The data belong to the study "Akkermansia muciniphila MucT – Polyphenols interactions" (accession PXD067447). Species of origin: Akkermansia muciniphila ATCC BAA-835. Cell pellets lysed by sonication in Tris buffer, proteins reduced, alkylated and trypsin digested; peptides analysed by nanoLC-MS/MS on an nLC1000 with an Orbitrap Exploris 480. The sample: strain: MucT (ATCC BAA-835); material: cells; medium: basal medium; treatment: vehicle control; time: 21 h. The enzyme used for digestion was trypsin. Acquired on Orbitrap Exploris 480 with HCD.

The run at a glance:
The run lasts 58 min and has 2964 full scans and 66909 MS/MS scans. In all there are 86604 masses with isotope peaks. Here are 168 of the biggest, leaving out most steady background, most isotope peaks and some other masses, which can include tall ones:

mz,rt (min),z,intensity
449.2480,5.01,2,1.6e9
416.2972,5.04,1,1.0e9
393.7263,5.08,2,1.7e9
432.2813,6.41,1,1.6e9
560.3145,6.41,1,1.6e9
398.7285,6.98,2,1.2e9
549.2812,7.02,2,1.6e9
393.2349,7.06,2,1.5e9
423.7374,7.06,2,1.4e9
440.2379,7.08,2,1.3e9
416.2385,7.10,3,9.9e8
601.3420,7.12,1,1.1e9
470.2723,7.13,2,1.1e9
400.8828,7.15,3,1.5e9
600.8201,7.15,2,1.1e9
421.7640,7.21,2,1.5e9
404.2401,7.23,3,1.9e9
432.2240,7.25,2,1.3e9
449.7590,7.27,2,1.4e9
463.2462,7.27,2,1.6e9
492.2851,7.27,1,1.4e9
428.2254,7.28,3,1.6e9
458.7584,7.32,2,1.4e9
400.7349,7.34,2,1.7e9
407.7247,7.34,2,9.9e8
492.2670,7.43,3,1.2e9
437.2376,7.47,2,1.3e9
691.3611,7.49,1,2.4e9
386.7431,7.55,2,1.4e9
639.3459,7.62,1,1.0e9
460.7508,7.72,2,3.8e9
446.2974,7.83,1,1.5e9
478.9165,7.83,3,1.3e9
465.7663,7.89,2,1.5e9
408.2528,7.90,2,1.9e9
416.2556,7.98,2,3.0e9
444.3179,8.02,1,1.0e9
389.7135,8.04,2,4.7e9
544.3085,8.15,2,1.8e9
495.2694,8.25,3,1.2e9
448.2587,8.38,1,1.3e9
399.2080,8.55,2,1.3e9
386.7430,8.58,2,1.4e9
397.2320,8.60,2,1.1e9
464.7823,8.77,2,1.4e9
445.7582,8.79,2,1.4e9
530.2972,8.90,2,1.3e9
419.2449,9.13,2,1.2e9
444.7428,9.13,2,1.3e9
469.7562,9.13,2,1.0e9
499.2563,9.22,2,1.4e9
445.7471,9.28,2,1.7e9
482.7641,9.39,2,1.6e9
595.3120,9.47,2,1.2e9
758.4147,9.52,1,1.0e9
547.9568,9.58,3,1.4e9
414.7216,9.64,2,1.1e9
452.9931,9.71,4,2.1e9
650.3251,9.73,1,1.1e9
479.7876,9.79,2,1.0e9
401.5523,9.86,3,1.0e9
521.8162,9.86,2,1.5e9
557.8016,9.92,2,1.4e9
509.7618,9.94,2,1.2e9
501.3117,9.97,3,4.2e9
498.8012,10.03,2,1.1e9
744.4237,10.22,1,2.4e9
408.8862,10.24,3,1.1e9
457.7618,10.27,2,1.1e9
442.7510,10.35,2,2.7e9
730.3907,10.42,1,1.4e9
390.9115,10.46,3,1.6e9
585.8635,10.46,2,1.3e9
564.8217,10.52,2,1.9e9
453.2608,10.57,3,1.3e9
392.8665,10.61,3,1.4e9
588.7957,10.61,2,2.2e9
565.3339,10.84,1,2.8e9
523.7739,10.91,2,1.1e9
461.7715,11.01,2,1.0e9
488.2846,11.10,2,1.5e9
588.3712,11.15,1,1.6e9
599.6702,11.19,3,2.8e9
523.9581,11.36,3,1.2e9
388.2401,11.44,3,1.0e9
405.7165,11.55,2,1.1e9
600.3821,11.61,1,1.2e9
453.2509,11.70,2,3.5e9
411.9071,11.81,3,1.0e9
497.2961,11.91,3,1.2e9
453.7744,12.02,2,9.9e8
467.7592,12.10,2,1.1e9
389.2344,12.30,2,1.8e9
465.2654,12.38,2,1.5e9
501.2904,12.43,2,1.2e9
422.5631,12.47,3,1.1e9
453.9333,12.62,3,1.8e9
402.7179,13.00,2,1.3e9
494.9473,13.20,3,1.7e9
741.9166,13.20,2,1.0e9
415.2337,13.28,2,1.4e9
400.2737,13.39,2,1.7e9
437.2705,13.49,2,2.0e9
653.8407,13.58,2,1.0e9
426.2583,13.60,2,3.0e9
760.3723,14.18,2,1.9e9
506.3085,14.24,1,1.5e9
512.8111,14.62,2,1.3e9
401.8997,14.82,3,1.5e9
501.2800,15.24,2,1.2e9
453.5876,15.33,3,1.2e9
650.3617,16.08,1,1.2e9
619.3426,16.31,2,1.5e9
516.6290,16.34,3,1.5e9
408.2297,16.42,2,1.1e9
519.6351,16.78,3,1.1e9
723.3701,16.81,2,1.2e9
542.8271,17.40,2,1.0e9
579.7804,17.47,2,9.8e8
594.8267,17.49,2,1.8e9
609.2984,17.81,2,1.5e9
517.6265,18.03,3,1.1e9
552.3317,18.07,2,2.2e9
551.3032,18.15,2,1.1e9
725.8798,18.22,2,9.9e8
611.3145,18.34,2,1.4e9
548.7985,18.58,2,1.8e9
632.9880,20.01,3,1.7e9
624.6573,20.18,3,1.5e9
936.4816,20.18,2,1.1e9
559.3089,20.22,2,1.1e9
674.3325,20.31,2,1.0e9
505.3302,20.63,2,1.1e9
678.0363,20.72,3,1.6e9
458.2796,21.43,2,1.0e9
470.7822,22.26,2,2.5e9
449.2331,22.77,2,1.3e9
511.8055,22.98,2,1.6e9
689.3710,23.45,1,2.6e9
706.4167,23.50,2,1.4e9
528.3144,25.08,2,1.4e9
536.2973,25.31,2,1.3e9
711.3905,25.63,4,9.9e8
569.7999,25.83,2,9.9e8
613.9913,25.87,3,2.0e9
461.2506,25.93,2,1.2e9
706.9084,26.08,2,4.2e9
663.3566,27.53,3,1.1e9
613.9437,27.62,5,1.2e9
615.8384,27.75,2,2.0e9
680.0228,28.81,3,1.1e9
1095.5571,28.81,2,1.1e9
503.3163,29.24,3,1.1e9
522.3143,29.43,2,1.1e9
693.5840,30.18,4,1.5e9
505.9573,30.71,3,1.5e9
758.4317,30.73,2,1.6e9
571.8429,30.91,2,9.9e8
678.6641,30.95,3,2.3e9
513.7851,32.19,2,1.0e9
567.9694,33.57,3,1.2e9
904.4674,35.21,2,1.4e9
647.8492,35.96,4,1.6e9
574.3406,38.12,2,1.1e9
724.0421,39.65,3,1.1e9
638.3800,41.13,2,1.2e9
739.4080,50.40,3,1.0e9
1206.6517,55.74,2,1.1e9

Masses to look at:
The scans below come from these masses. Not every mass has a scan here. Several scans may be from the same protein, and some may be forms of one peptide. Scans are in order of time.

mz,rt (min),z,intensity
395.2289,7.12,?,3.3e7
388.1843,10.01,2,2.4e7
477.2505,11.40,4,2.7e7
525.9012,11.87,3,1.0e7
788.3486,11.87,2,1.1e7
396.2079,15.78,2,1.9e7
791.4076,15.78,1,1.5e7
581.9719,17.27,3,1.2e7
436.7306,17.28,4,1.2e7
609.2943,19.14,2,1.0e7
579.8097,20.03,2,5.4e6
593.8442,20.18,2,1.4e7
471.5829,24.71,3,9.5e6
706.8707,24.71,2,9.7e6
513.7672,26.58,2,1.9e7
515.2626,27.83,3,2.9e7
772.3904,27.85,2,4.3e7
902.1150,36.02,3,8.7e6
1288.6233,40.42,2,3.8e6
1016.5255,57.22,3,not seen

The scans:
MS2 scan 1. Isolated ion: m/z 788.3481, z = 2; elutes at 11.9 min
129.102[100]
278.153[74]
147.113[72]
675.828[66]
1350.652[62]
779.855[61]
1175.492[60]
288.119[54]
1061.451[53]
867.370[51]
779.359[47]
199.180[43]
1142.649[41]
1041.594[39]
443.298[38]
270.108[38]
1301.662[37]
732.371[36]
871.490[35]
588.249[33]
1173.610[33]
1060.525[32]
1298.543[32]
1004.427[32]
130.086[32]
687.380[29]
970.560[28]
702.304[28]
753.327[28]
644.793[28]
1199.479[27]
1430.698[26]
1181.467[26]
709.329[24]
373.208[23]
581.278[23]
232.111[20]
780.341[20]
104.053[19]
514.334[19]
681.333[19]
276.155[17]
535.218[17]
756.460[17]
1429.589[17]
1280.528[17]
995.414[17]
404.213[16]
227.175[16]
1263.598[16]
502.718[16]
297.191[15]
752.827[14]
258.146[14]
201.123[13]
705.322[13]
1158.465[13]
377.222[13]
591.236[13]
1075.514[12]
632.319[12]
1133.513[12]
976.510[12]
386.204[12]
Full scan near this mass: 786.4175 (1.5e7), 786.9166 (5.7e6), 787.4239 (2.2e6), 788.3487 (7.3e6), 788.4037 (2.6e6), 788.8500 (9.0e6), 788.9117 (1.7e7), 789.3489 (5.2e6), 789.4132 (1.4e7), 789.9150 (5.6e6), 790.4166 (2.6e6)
Annotated peaks: 147.113 = y1; 278.153 = y2; 377.222 = y3; 581.278 = y5; 753.327 = y7; 867.370 = y8; 1004.427 = y9; 502.718 = y9(2+); 1061.451 = y10; 1175.492 = y11; 588.249 = y11(2+); 644.793 = y12(2+); 702.304 = y13(2+); 752.827 = y14(2+); 288.119 = b3; 709.329 = b7; 995.414 = b10; 1199.479 = b12; 1298.543 = b13; 1429.589 = b14; 129.102 = y1-H2O; 130.086 = y1-NH3; 1158.465 = y11-NH3; 270.108 = b3-H2O; 1181.467 = b12-H2O; 591.236 = b12-H2O(2+); 1280.528 = b13-H2O; 681.333 = a7; 201.123 = internal TV; 104.053 = M immonium
Call: ATDINGHNGDCTVMK, 99%
Protein: Aspartyl protease (Amuc_0473, B2UNU1)
Probable second peptide in the scan: SDCKTAVDLEAPAKK (2+, m/z 788.41): 443.298 = y4; 514.334 = y5; 535.218 = b5; 705.322 = b7; 756.460 = y7; 871.490 = y8; 970.560 = y9; 1041.594 = y10; 1133.513 = b11; 1142.649 = y11

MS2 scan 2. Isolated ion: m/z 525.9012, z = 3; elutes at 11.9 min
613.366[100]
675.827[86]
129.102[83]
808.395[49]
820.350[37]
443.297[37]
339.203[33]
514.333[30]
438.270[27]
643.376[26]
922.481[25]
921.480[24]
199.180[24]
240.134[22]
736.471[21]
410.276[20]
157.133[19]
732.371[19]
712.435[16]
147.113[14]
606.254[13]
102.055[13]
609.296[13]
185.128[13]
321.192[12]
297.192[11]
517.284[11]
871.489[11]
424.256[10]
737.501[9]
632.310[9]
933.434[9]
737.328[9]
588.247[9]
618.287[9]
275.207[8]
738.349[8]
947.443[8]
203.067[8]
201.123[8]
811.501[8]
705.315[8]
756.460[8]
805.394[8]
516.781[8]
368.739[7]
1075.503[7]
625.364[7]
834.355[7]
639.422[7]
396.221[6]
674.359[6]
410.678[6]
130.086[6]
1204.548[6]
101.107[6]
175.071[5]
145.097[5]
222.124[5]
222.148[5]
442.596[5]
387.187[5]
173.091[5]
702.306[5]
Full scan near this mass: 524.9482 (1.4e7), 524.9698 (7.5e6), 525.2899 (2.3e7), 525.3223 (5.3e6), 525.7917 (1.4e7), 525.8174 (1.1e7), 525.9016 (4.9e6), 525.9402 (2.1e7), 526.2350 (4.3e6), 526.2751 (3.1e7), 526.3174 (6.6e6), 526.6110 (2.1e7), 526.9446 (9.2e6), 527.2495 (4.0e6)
Same neutral mass as scan 1, at another charge and at about the same time. Shared peaks include scan 1's y1, y11(2+) and y13(2+).
Annotated peaks: 147.113 = y1; 588.247 = y11(2+); 702.306 = y13(2+); 173.091 = b2; 129.102 = y1-H2O; 130.086 = y1-NH3; 145.097 = a2; 101.107 = K immonium
Call: ATDINGHNGDCTVMK, 60%; or none of these, 40%
Protein: Aspartyl protease (Amuc_0473, B2UNU1), if the peptide is right

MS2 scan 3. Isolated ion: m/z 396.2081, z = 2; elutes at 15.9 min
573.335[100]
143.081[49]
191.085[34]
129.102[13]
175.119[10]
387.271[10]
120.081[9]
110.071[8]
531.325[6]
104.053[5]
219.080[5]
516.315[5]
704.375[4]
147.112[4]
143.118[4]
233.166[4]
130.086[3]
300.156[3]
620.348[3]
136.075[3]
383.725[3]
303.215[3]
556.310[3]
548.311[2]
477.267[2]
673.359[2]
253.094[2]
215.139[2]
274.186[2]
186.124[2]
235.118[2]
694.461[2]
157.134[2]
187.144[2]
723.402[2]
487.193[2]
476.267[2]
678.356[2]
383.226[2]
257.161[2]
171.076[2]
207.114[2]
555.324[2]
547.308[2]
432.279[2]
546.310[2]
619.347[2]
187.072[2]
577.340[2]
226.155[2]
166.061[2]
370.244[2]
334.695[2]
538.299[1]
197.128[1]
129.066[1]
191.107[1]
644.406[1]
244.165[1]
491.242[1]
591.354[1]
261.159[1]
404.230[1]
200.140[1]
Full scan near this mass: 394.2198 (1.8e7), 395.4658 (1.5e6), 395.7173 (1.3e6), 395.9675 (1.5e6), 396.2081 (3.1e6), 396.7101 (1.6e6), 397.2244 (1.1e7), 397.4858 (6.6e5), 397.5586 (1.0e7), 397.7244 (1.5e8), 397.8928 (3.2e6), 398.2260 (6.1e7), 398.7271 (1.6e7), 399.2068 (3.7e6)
Annotated peaks: 175.119 = y1; 274.186 = y2; 387.271 = y3; 516.315 = y4; 573.335 = y5; 704.375 = y6; 219.080 = b2; 257.161 = y2-NH3; 370.244 = y3-NH3; 555.324 = y5-H2O; 556.310 = y5-NH3; 191.085 = a2; 187.072 = internal GE; 300.156 = internal GEL; 104.053 = M immonium
Call: SMGELVR, 99%
Protein: Aminotransferase class I and II (Amuc_1487, B2UL36)

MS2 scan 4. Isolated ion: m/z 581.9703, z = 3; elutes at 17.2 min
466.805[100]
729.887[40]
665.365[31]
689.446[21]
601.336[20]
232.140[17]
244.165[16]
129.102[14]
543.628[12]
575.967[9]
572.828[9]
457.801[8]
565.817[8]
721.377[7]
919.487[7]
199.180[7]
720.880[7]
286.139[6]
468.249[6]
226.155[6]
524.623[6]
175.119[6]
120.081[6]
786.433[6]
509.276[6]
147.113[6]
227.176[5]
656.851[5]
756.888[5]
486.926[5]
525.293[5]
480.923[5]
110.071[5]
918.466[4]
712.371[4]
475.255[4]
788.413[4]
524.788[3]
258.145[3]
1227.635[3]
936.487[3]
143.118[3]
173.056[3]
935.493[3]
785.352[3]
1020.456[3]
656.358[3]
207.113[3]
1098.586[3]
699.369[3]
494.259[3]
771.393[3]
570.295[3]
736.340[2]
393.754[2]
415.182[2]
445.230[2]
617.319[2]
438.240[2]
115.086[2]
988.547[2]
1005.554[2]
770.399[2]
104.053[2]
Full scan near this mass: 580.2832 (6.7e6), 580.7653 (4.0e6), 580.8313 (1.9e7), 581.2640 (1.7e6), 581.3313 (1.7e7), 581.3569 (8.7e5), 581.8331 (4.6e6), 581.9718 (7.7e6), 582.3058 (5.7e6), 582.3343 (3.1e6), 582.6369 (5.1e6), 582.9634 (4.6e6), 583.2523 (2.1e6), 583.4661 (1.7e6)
Annotated peaks: 175.119 = y1; 232.140 = y2; 445.230 = y7(2+); 509.276 = y8(2+); 565.817 = y9(2+); 601.336 = y10(2+); 665.365 = y11(2+); 729.887 = y12(2+); 486.926 = y12(3+); 786.433 = y13(2+); 524.623 = y13(3+); 543.628 = y14(3+); 173.056 = b2; 286.139 = b3; 415.182 = b4; 699.369 = b12(2+); 756.888 = b13(2+); 656.358 = y11-H2O(2+); 656.851 = y11-NH3(2+); 720.880 = y12-H2O(2+); 721.377 = y12-NH3(2+); 258.145 = a3; 575.967 = precursor-H2O(3+)
Call: DGLEQALKEREKDGR, 99%
Protein: Glycosyl transferase family 2 (Amuc_0499, B2UNW7)

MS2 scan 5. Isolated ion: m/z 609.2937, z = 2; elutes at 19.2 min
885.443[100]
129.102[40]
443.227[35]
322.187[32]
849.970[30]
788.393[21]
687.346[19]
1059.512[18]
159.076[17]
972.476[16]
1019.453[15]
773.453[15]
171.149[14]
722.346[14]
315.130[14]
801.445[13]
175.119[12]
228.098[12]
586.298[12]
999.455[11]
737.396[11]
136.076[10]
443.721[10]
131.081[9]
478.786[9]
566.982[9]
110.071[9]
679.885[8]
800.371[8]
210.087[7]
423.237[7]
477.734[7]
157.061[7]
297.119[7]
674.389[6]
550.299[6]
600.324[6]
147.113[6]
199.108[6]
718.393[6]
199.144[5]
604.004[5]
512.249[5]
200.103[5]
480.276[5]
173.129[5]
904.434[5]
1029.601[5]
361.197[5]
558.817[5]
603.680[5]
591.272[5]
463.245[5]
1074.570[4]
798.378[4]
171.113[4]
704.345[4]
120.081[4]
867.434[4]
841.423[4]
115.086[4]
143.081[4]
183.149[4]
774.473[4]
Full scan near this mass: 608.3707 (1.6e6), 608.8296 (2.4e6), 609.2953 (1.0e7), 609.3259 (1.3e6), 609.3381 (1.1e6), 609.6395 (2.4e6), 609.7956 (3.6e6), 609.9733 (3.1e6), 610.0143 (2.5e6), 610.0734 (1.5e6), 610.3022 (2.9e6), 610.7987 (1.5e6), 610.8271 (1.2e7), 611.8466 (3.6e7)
Annotated peaks: 175.119 = y1; 322.187 = y2; 423.237 = y3; 586.298 = y4; 687.346 = y5; 788.393 = y6; 885.443 = y7; 443.227 = y7(2+); 972.476 = y8; 1059.512 = y9; 159.076 = b2; 867.434 = y7-H2O; 477.734 = y8-H2O(2+); 228.098 = b3-H2O; 315.130 = b4-H2O; 131.081 = a2; 171.113 = internal PT-CO; 199.108 = internal PT; 120.081 = F immonium; 136.076 = Y immonium
Call: ASSSPTTYTFR, 99%
Protein: Glycosyl transferase family 2 (Amuc_0499, B2UNW7)

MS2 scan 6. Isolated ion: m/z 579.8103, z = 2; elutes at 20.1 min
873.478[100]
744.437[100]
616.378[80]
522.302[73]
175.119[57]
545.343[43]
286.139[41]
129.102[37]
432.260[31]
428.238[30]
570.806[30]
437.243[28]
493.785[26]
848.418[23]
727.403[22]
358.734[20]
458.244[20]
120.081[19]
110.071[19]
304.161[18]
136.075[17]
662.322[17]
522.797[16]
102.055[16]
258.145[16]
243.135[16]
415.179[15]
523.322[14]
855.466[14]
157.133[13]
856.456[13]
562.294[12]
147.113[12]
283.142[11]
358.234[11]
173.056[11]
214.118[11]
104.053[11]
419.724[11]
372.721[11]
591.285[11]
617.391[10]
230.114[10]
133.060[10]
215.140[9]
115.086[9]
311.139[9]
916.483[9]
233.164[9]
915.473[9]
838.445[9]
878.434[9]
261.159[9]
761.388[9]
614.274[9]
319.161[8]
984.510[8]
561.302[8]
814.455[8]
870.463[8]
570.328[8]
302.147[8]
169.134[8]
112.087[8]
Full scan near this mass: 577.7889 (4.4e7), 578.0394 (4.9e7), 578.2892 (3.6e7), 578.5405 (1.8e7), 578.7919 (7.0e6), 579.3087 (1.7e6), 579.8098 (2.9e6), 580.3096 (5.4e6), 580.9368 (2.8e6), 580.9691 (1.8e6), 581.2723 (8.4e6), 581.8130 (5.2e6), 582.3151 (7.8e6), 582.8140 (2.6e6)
Relative to scan 4, the neutral mass is about 585.28 Da lighter. Recurring here: scan 4's b2, b3, b4 and y1. Shifted by that mass, divided by the ion's charge: that scan's y11(2+) to 372.721 (y6(2+) here), y12(2+) to 437.243 (y7(2+) here), y13(2+) to 493.785 (y8(2+) here).
Annotated peaks: 175.119 = y1; 304.161 = y2; 432.260 = y3; 545.343 = y4; 616.378 = y5; 744.437 = y6; 372.721 = y6(2+); 873.478 = y7; 437.243 = y7(2+); 493.785 = y8(2+); 522.302 = y9(2+); 173.056 = b2; 286.139 = b3; 415.179 = b4; 614.274 = b6; 855.466 = b8; 428.238 = b8(2+); 984.510 = b9; 727.403 = y6-NH3; 856.456 = y7-NH3; 419.724 = b8-NH3(2+); 258.145 = a3; 570.806 = precursor-H2O(2+); 215.140 = internal LE-CO; 243.135 = internal LE; 102.055 = E immonium; 112.087 = R-NH3 immonium
Call: DGLEQALKER, 99%
Protein: Glycosyl transferase family 2 (Amuc_0499, B2UNW7)

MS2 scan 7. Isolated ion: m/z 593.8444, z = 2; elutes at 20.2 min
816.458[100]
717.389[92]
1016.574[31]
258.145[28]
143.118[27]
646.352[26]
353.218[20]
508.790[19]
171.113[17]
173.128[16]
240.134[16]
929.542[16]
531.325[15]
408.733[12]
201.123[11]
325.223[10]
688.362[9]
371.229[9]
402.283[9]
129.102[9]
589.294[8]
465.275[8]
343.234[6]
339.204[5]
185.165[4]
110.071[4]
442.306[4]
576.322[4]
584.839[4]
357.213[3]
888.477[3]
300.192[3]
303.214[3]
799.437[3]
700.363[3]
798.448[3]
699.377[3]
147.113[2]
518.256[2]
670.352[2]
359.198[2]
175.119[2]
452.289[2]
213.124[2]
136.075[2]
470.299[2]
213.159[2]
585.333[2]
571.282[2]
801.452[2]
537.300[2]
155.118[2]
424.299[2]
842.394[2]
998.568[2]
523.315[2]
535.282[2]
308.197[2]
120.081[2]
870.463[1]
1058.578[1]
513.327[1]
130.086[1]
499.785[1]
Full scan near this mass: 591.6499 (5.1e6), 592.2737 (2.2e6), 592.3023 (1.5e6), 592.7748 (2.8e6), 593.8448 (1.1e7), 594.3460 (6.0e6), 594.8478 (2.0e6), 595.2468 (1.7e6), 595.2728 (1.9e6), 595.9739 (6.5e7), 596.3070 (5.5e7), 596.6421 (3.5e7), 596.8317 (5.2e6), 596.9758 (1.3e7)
Annotated peaks: 147.113 = y1; 303.214 = y2; 402.283 = y3; 531.325 = y4; 646.352 = y5; 717.389 = y6; 359.198 = y6(2+); 816.458 = y7; 408.733 = y7(2+); 929.542 = y8; 465.275 = y8(2+); 1016.574 = y9; 508.790 = y9(2+); 171.113 = b2; 258.145 = b3; 371.229 = b4; 470.299 = b5; 129.102 = y1-H2O; 130.086 = y1-NH3; 699.377 = y6-H2O; 700.363 = y6-NH3; 798.448 = y7-H2O; 799.437 = y7-NH3; 998.568 = y9-H2O; 499.785 = y9-H2O(2+); 240.134 = b3-H2O; 353.218 = b4-H2O; 452.289 = b5-H2O; 143.118 = a2; 343.234 = a4; 584.839 = precursor-H2O(2+); 585.333 = precursor-NH3(2+); 173.128 = internal LS-CO; 185.165 = internal IV-CO; 201.123 = internal LS; 213.159 = internal IV; 300.192 = internal SIV
Call: GLSIVADEVRK, 99%
Protein: Aminotransferase class I and II (Amuc_1487, B2UL36)

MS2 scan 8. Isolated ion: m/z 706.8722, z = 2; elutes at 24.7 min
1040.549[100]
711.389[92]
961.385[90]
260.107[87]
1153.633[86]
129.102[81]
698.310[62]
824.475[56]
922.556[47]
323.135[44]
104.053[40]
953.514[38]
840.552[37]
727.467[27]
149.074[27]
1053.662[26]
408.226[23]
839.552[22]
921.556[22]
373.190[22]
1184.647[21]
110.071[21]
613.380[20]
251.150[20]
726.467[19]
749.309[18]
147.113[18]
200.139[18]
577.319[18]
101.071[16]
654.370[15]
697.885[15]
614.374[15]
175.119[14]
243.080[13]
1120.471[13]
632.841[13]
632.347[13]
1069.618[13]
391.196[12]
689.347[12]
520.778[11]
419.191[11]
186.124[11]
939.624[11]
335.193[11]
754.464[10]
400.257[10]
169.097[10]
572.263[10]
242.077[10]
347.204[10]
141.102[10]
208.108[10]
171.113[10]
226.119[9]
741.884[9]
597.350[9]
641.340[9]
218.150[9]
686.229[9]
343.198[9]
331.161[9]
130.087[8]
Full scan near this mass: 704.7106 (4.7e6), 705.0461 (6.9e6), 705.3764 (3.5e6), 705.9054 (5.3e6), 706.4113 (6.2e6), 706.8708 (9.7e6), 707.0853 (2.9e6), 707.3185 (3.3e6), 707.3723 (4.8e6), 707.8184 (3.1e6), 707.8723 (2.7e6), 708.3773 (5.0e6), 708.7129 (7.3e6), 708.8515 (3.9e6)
Annotated peaks: 175.119 = y1; 347.204 = y3; 597.350 = y5; 654.370 = y6; 711.389 = y7; 824.475 = y8; 953.514 = y9; 1040.549 = y10; 520.778 = y10(2+); 1153.633 = y11; 577.319 = y11(2+); 260.107 = b2; 373.190 = b3; 632.347 = y12-H2O(2+); 632.841 = y12-NH3(2+); 243.080 = b2-NH3; 171.113 = internal IG; 251.150 = internal HL; 101.071 = Q immonium; 104.053 = M immonium; 110.071 = H immonium
Call: MQLSEIGGHLTAR, 99%
Protein: Aminotransferase class I and II (Amuc_1487, B2UL36)

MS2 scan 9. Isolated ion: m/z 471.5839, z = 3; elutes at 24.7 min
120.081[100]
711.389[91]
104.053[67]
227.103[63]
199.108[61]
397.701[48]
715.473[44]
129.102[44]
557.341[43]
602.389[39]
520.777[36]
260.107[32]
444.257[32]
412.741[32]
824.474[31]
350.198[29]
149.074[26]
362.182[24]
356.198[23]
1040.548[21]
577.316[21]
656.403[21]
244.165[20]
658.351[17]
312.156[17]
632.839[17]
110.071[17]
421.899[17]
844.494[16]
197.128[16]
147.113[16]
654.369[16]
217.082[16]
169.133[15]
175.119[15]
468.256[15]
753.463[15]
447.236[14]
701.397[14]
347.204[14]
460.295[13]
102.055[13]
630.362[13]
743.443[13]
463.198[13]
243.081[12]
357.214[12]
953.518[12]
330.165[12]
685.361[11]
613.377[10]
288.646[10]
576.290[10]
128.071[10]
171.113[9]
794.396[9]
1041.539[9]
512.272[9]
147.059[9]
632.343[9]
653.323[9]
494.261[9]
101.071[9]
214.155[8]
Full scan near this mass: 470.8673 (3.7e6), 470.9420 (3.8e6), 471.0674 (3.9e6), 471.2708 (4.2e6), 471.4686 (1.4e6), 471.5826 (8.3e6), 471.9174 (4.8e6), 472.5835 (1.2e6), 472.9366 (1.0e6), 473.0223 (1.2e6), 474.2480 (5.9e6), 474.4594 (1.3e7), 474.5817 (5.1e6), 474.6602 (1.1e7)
The same neutral mass as scan 8, in a different charge state and at about the same time. Recurring here: that scan's y3, y6, y7, y8, y9, y10, y10(2+) and y11(2+).
Annotated peaks: 175.119 = y1; 347.204 = y3; 654.369 = y6; 711.389 = y7; 356.198 = y7(2+); 824.474 = y8; 412.741 = y8(2+); 953.518 = y9; 1040.548 = y10; 520.777 = y10(2+); 577.316 = y11(2+); 260.107 = b2; 468.256 = y9-H2O(2+); 632.343 = y12-H2O(2+); 632.839 = y12-NH3(2+); 243.081 = b2-NH3; 312.156 = internal LSE-H2O; 330.165 = internal LSE; 101.071 = Q immonium; 102.055 = E immonium; 104.053 = M immonium; 110.071 = H immonium
Call: MQLSEIGGHLTAR, 99%
Protein: Aminotransferase class I and II (Amuc_1487, B2UL36)
Probable second peptide in the scan: VKDFPAPVLTAPR (3+, m/z 470.94): 444.257 = y4; 557.341 = y5; 658.351 = b6; 753.463 = y7

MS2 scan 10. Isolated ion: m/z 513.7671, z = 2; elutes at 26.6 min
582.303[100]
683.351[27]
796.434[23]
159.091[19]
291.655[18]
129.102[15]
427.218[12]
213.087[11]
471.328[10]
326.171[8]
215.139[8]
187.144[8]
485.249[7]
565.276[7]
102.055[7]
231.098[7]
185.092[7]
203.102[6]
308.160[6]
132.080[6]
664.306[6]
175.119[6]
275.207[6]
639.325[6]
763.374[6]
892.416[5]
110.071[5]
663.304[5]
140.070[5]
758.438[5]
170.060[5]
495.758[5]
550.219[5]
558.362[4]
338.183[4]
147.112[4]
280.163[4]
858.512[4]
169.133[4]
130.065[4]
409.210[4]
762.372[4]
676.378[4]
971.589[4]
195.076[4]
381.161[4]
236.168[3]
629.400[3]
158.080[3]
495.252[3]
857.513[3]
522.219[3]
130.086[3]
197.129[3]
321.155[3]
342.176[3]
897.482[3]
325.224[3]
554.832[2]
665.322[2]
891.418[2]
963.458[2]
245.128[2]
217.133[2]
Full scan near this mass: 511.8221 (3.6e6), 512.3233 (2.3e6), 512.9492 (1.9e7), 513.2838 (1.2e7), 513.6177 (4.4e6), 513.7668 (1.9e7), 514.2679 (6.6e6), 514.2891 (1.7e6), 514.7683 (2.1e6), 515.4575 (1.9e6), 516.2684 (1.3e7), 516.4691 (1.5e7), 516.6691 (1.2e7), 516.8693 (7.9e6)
Annotated peaks: 175.119 = y1; 338.183 = y2; 485.249 = y3; 582.303 = y4; 291.655 = y4(2+); 683.351 = y5; 342.176 = y5(2+); 796.434 = y6; 897.482 = y7; 231.098 = b2; 321.155 = y2-NH3; 565.276 = y4-NH3; 213.087 = b2-H2O; 326.171 = b3-H2O; 427.218 = b4-H2O; 102.055 = a1; 203.102 = a2; 187.144 = internal TL-CO; 197.129 = internal TL-H2O; 215.139 = internal TL; 217.133 = internal PF-CO; 245.128 = internal PF
Call: ETLTPFYR, 99%
Protein: Aminotransferase class I and II (Amuc_1487, B2UL36)
Probable second peptide in the scan: WGWHLVEASPVKK (3+, m/z 512.95): 147.112 = y1; 275.207 = y2; 471.328 = y4; 558.362 = y5; 629.400 = y6; 758.438 = y7; 857.513 = y8

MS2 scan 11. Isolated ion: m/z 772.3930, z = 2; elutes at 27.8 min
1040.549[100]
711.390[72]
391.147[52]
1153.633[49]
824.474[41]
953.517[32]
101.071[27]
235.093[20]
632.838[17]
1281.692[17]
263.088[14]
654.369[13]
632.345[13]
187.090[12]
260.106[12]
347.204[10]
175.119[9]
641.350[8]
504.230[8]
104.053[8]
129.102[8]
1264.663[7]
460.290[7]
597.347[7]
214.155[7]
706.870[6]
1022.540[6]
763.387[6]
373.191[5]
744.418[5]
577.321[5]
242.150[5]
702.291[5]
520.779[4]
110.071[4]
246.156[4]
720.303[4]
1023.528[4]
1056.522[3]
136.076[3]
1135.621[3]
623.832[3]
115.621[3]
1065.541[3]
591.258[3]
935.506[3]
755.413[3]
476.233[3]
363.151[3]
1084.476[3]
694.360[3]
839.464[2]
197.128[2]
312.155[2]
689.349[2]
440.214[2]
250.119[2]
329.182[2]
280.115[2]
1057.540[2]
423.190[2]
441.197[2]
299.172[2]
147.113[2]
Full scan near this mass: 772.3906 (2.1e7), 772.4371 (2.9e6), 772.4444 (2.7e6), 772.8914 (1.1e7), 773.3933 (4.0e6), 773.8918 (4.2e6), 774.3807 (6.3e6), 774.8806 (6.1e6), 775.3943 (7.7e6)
Relative to scan 9, this peptide measures about 131.04 Da heavier. The peaks in common include that scan's y3, y6, y7, y8, y9, y10, y10(2+) and y11(2+). Moved by the same mass: scan 9's b2 to 391.147 (b3 here).
Annotated peaks: 175.119 = y1; 246.156 = y2; 347.204 = y3; 460.290 = y4; 597.347 = y5; 654.369 = y6; 711.390 = y7; 824.474 = y8; 953.517 = y9; 1040.549 = y10; 520.779 = y10(2+); 1153.633 = y11; 577.321 = y11(2+); 1281.692 = y12; 641.350 = y12(2+); 706.870 = y13(2+); 263.088 = b2; 391.147 = b3; 504.230 = b4; 591.258 = b5; 720.303 = b6; 694.360 = y7-NH3; 935.506 = y9-H2O; 1022.540 = y10-H2O; 1023.528 = y10-NH3; 1135.621 = y11-H2O; 1264.663 = y12-NH3; 632.345 = y12-H2O(2+); 632.838 = y12-NH3(2+); 702.291 = b6-H2O; 235.093 = a2; 363.151 = a3; 476.233 = a4; 763.387 = precursor-H2O(2+); 214.155 = internal QL-CO; 242.150 = internal QL; 260.106 = internal MQ; 329.182 = internal QLS; 373.191 = internal MQL; 101.071 = Q immonium; 104.053 = M immonium; 110.071 = H immonium
Call: MMQLSEIGGHLTAR, 99%
Protein: Aminotransferase class I and II (Amuc_1487, B2UL36)

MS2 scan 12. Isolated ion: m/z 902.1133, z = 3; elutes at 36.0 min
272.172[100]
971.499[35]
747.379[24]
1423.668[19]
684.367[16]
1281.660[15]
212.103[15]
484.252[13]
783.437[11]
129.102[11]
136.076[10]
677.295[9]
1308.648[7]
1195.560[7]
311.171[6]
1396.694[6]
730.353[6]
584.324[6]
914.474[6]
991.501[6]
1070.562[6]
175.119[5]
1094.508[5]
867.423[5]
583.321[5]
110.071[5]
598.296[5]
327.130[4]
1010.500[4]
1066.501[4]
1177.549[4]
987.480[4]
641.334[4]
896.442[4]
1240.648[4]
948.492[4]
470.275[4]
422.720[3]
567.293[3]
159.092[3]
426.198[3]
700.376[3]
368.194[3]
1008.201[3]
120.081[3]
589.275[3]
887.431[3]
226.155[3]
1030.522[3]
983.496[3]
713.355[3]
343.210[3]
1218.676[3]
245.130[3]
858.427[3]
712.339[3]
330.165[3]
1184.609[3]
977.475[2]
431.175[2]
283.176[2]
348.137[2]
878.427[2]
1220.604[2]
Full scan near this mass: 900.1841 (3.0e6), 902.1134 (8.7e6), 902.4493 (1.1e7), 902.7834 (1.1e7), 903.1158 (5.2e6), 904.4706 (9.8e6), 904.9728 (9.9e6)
Annotated peaks: 175.119 = y1; 272.172 = y2; 484.252 = y4; 583.321 = y5; 684.367 = y6; 783.437 = y7; 914.474 = y8; 971.499 = y9; 1070.562 = y10; 1184.609 = y11; 1281.660 = y12; 641.334 = y12(2+); 1396.694 = y13; 470.275 = b5; 747.379 = b7; 422.720 = b8(2+); 991.501 = b9; 1094.508 = b10; 1195.560 = b11; 1308.648 = b12; 1423.668 = b13; 712.339 = b13(2+); 867.423 = b16(2+); 311.171 = b3-NH3; 567.293 = b6-NH3; 730.353 = b7-NH3; 1177.549 = b11-H2O; 589.275 = b11-H2O(2+); 896.442 = precursor-NH3(3+); 212.103 = internal PN; 245.130 = internal PF; 327.130 = internal DPN; 330.165 = internal TID; 348.137 = internal PFC; 368.194 = internal PNVG; 426.198 = internal DPNV; 677.295 = internal PFCTID; 120.081 = F immonium; 136.076 = Y immonium
Call: KAQAANYPFCTIDPNVGMVTVPDPR, 99%
Protein: Ribosome-binding ATPase YchF (ychF, B2UNH1)

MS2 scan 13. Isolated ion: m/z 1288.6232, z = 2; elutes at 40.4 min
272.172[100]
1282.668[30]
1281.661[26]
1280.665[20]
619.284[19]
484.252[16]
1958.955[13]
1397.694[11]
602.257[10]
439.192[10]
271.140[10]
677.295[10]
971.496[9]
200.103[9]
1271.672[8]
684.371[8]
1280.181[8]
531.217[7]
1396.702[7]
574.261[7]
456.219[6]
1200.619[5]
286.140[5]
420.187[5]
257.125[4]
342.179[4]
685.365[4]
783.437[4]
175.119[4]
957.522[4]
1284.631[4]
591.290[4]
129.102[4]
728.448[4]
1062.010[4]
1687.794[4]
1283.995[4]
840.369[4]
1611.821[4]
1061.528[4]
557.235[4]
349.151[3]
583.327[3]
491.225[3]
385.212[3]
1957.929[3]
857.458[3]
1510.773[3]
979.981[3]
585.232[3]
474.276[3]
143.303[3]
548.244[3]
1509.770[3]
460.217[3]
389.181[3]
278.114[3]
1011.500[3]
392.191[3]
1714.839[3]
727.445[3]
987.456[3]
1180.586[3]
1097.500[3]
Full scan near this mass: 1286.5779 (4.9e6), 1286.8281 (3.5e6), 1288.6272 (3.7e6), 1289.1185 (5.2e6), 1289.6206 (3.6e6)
Against scan 12, the neutral mass is about 128.09 Da lighter. The peaks in common include scan 12's y2, y4, y5, y6, y7, y9, y12 and y13. Moved by the same mass: scan 12's b5 to 342.179 (b4 here), b7 to 619.284 (b6 here).
Annotated peaks: 175.119 = y1; 272.172 = y2; 484.252 = y4; 583.327 = y5; 684.371 = y6; 783.437 = y7; 971.496 = y9; 1281.661 = y12; 1396.702 = y13; 1509.770 = y14; 1957.929 = y18; 200.103 = b2; 271.140 = b3; 342.179 = b4; 456.219 = b5; 619.284 = b6; 439.192 = b5-NH3; 602.257 = b6-NH3; 591.290 = a6; 257.125 = internal AAN; 278.114 = internal NY; 349.151 = internal ANY; 420.187 = internal AANY; 677.295 = internal PFCTID; 1282.668 = y12+i; 1397.694 = y13+i; 1510.773 = y14+i
Call: AQAANYPFCTIDPNVGMVTVPDPR, 99%
Protein: Ribosome-binding ATPase YchF (ychF, B2UNH1)

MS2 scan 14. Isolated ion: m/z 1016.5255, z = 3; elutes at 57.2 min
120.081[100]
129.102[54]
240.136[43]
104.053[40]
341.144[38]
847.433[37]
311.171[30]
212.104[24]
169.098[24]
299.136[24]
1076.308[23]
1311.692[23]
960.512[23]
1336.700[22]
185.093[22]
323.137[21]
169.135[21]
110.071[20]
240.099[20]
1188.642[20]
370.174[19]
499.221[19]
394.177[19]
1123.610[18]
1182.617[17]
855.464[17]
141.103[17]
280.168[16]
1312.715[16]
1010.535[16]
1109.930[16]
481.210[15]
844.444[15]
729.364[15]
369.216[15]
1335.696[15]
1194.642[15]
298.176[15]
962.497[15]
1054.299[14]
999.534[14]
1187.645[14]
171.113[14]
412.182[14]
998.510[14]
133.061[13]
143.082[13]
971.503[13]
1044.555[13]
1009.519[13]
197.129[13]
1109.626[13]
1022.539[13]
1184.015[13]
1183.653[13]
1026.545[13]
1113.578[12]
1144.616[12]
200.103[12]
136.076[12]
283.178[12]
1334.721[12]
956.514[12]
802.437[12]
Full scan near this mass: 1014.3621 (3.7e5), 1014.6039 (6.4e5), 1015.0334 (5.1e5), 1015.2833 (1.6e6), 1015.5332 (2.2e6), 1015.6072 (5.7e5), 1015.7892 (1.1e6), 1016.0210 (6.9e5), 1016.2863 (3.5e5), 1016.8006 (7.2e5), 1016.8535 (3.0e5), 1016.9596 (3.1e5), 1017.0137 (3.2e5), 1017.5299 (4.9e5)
Annotated peaks: 847.433 = y7; 960.512 = y8; 1187.645 = y10; 1334.721 = y11; 802.437 = b8; 1188.642 = b12; 1335.696 = b13; 169.098 = b2-NH3; 1010.535 = precursor-NH3(3+); 120.081 = F immonium; 136.076 = Y immonium; 1336.700 = b13+i
Call: KGGLFEAVSGELFYTLFNLLSDQQITR selected as M+1, 75%; or none of these, 25%
Protein: Glycosyl transferase family 2 (Amuc_0499, B2UNW7), if the peptide is right

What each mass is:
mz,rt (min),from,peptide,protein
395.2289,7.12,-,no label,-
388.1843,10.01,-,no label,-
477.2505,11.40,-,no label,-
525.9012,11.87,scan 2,ATDINGHNGDCTVMK (uncertain),"Aspartyl protease (B2UNU1), if the peptide is right"
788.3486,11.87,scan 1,ATDINGHNGDCTVMK,Aspartyl protease (B2UNU1)
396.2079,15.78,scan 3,SMGELVR,Aminotransferase class I and II (B2UL36)
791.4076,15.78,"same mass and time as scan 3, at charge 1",SMGELVR,Aminotransferase class I and II (B2UL36)
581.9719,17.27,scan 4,DGLEQALKEREKDGR,Glycosyl transferase family 2 (B2UNW7)
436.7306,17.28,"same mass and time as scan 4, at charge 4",DGLEQALKEREKDGR,Glycosyl transferase family 2 (B2UNW7)
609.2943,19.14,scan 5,ASSSPTTYTFR,Glycosyl transferase family 2 (B2UNW7)
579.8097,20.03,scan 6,DGLEQALKER,Glycosyl transferase family 2 (B2UNW7)
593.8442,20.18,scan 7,GLSIVADEVRK,Aminotransferase class I and II (B2UL36)
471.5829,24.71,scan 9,MQLSEIGGHLTAR,Aminotransferase class I and II (B2UL36)
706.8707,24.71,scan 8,MQLSEIGGHLTAR,Aminotransferase class I and II (B2UL36)
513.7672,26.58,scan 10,ETLTPFYR,Aminotransferase class I and II (B2UL36)
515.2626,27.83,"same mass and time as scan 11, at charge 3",MMQLSEIGGHLTAR,Aminotransferase class I and II (B2UL36)
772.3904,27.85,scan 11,MMQLSEIGGHLTAR,Aminotransferase class I and II (B2UL36)
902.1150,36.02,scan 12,KAQAANYPFCTIDPNVGMVTVPDPR,ychF
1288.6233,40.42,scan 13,AQAANYPFCTIDPNVGMVTVPDPR,ychF
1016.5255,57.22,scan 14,KGGLFEAVSGELFYTLFNLLSDQQITR selected as M+1 (uncertain),"Glycosyl transferase family 2 (B2UNW7), if the peptide is right"

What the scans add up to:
- Scans 3, 7, 8, 9, 10 and 11: 5 peptides of Aminotransferase class I and II (Amuc_1487, B2UL36). These scans cover residues 1-14, 56-62, 308-315 and 409-419 of its 424 residues.
- Scans 4, 5 and 6: 3 peptides of Glycosyl transferase family 2 (Amuc_0499, B2UNW7). These scans cover residues 54-68 and 204-214 of its 312 residues. Scan 14 may belong here too.
- Scans 12 and 13: 2 peptides of Ribosome-binding ATPase YchF (ychF, B2UNH1). These scans cover residues 26-50 of its 373 residues.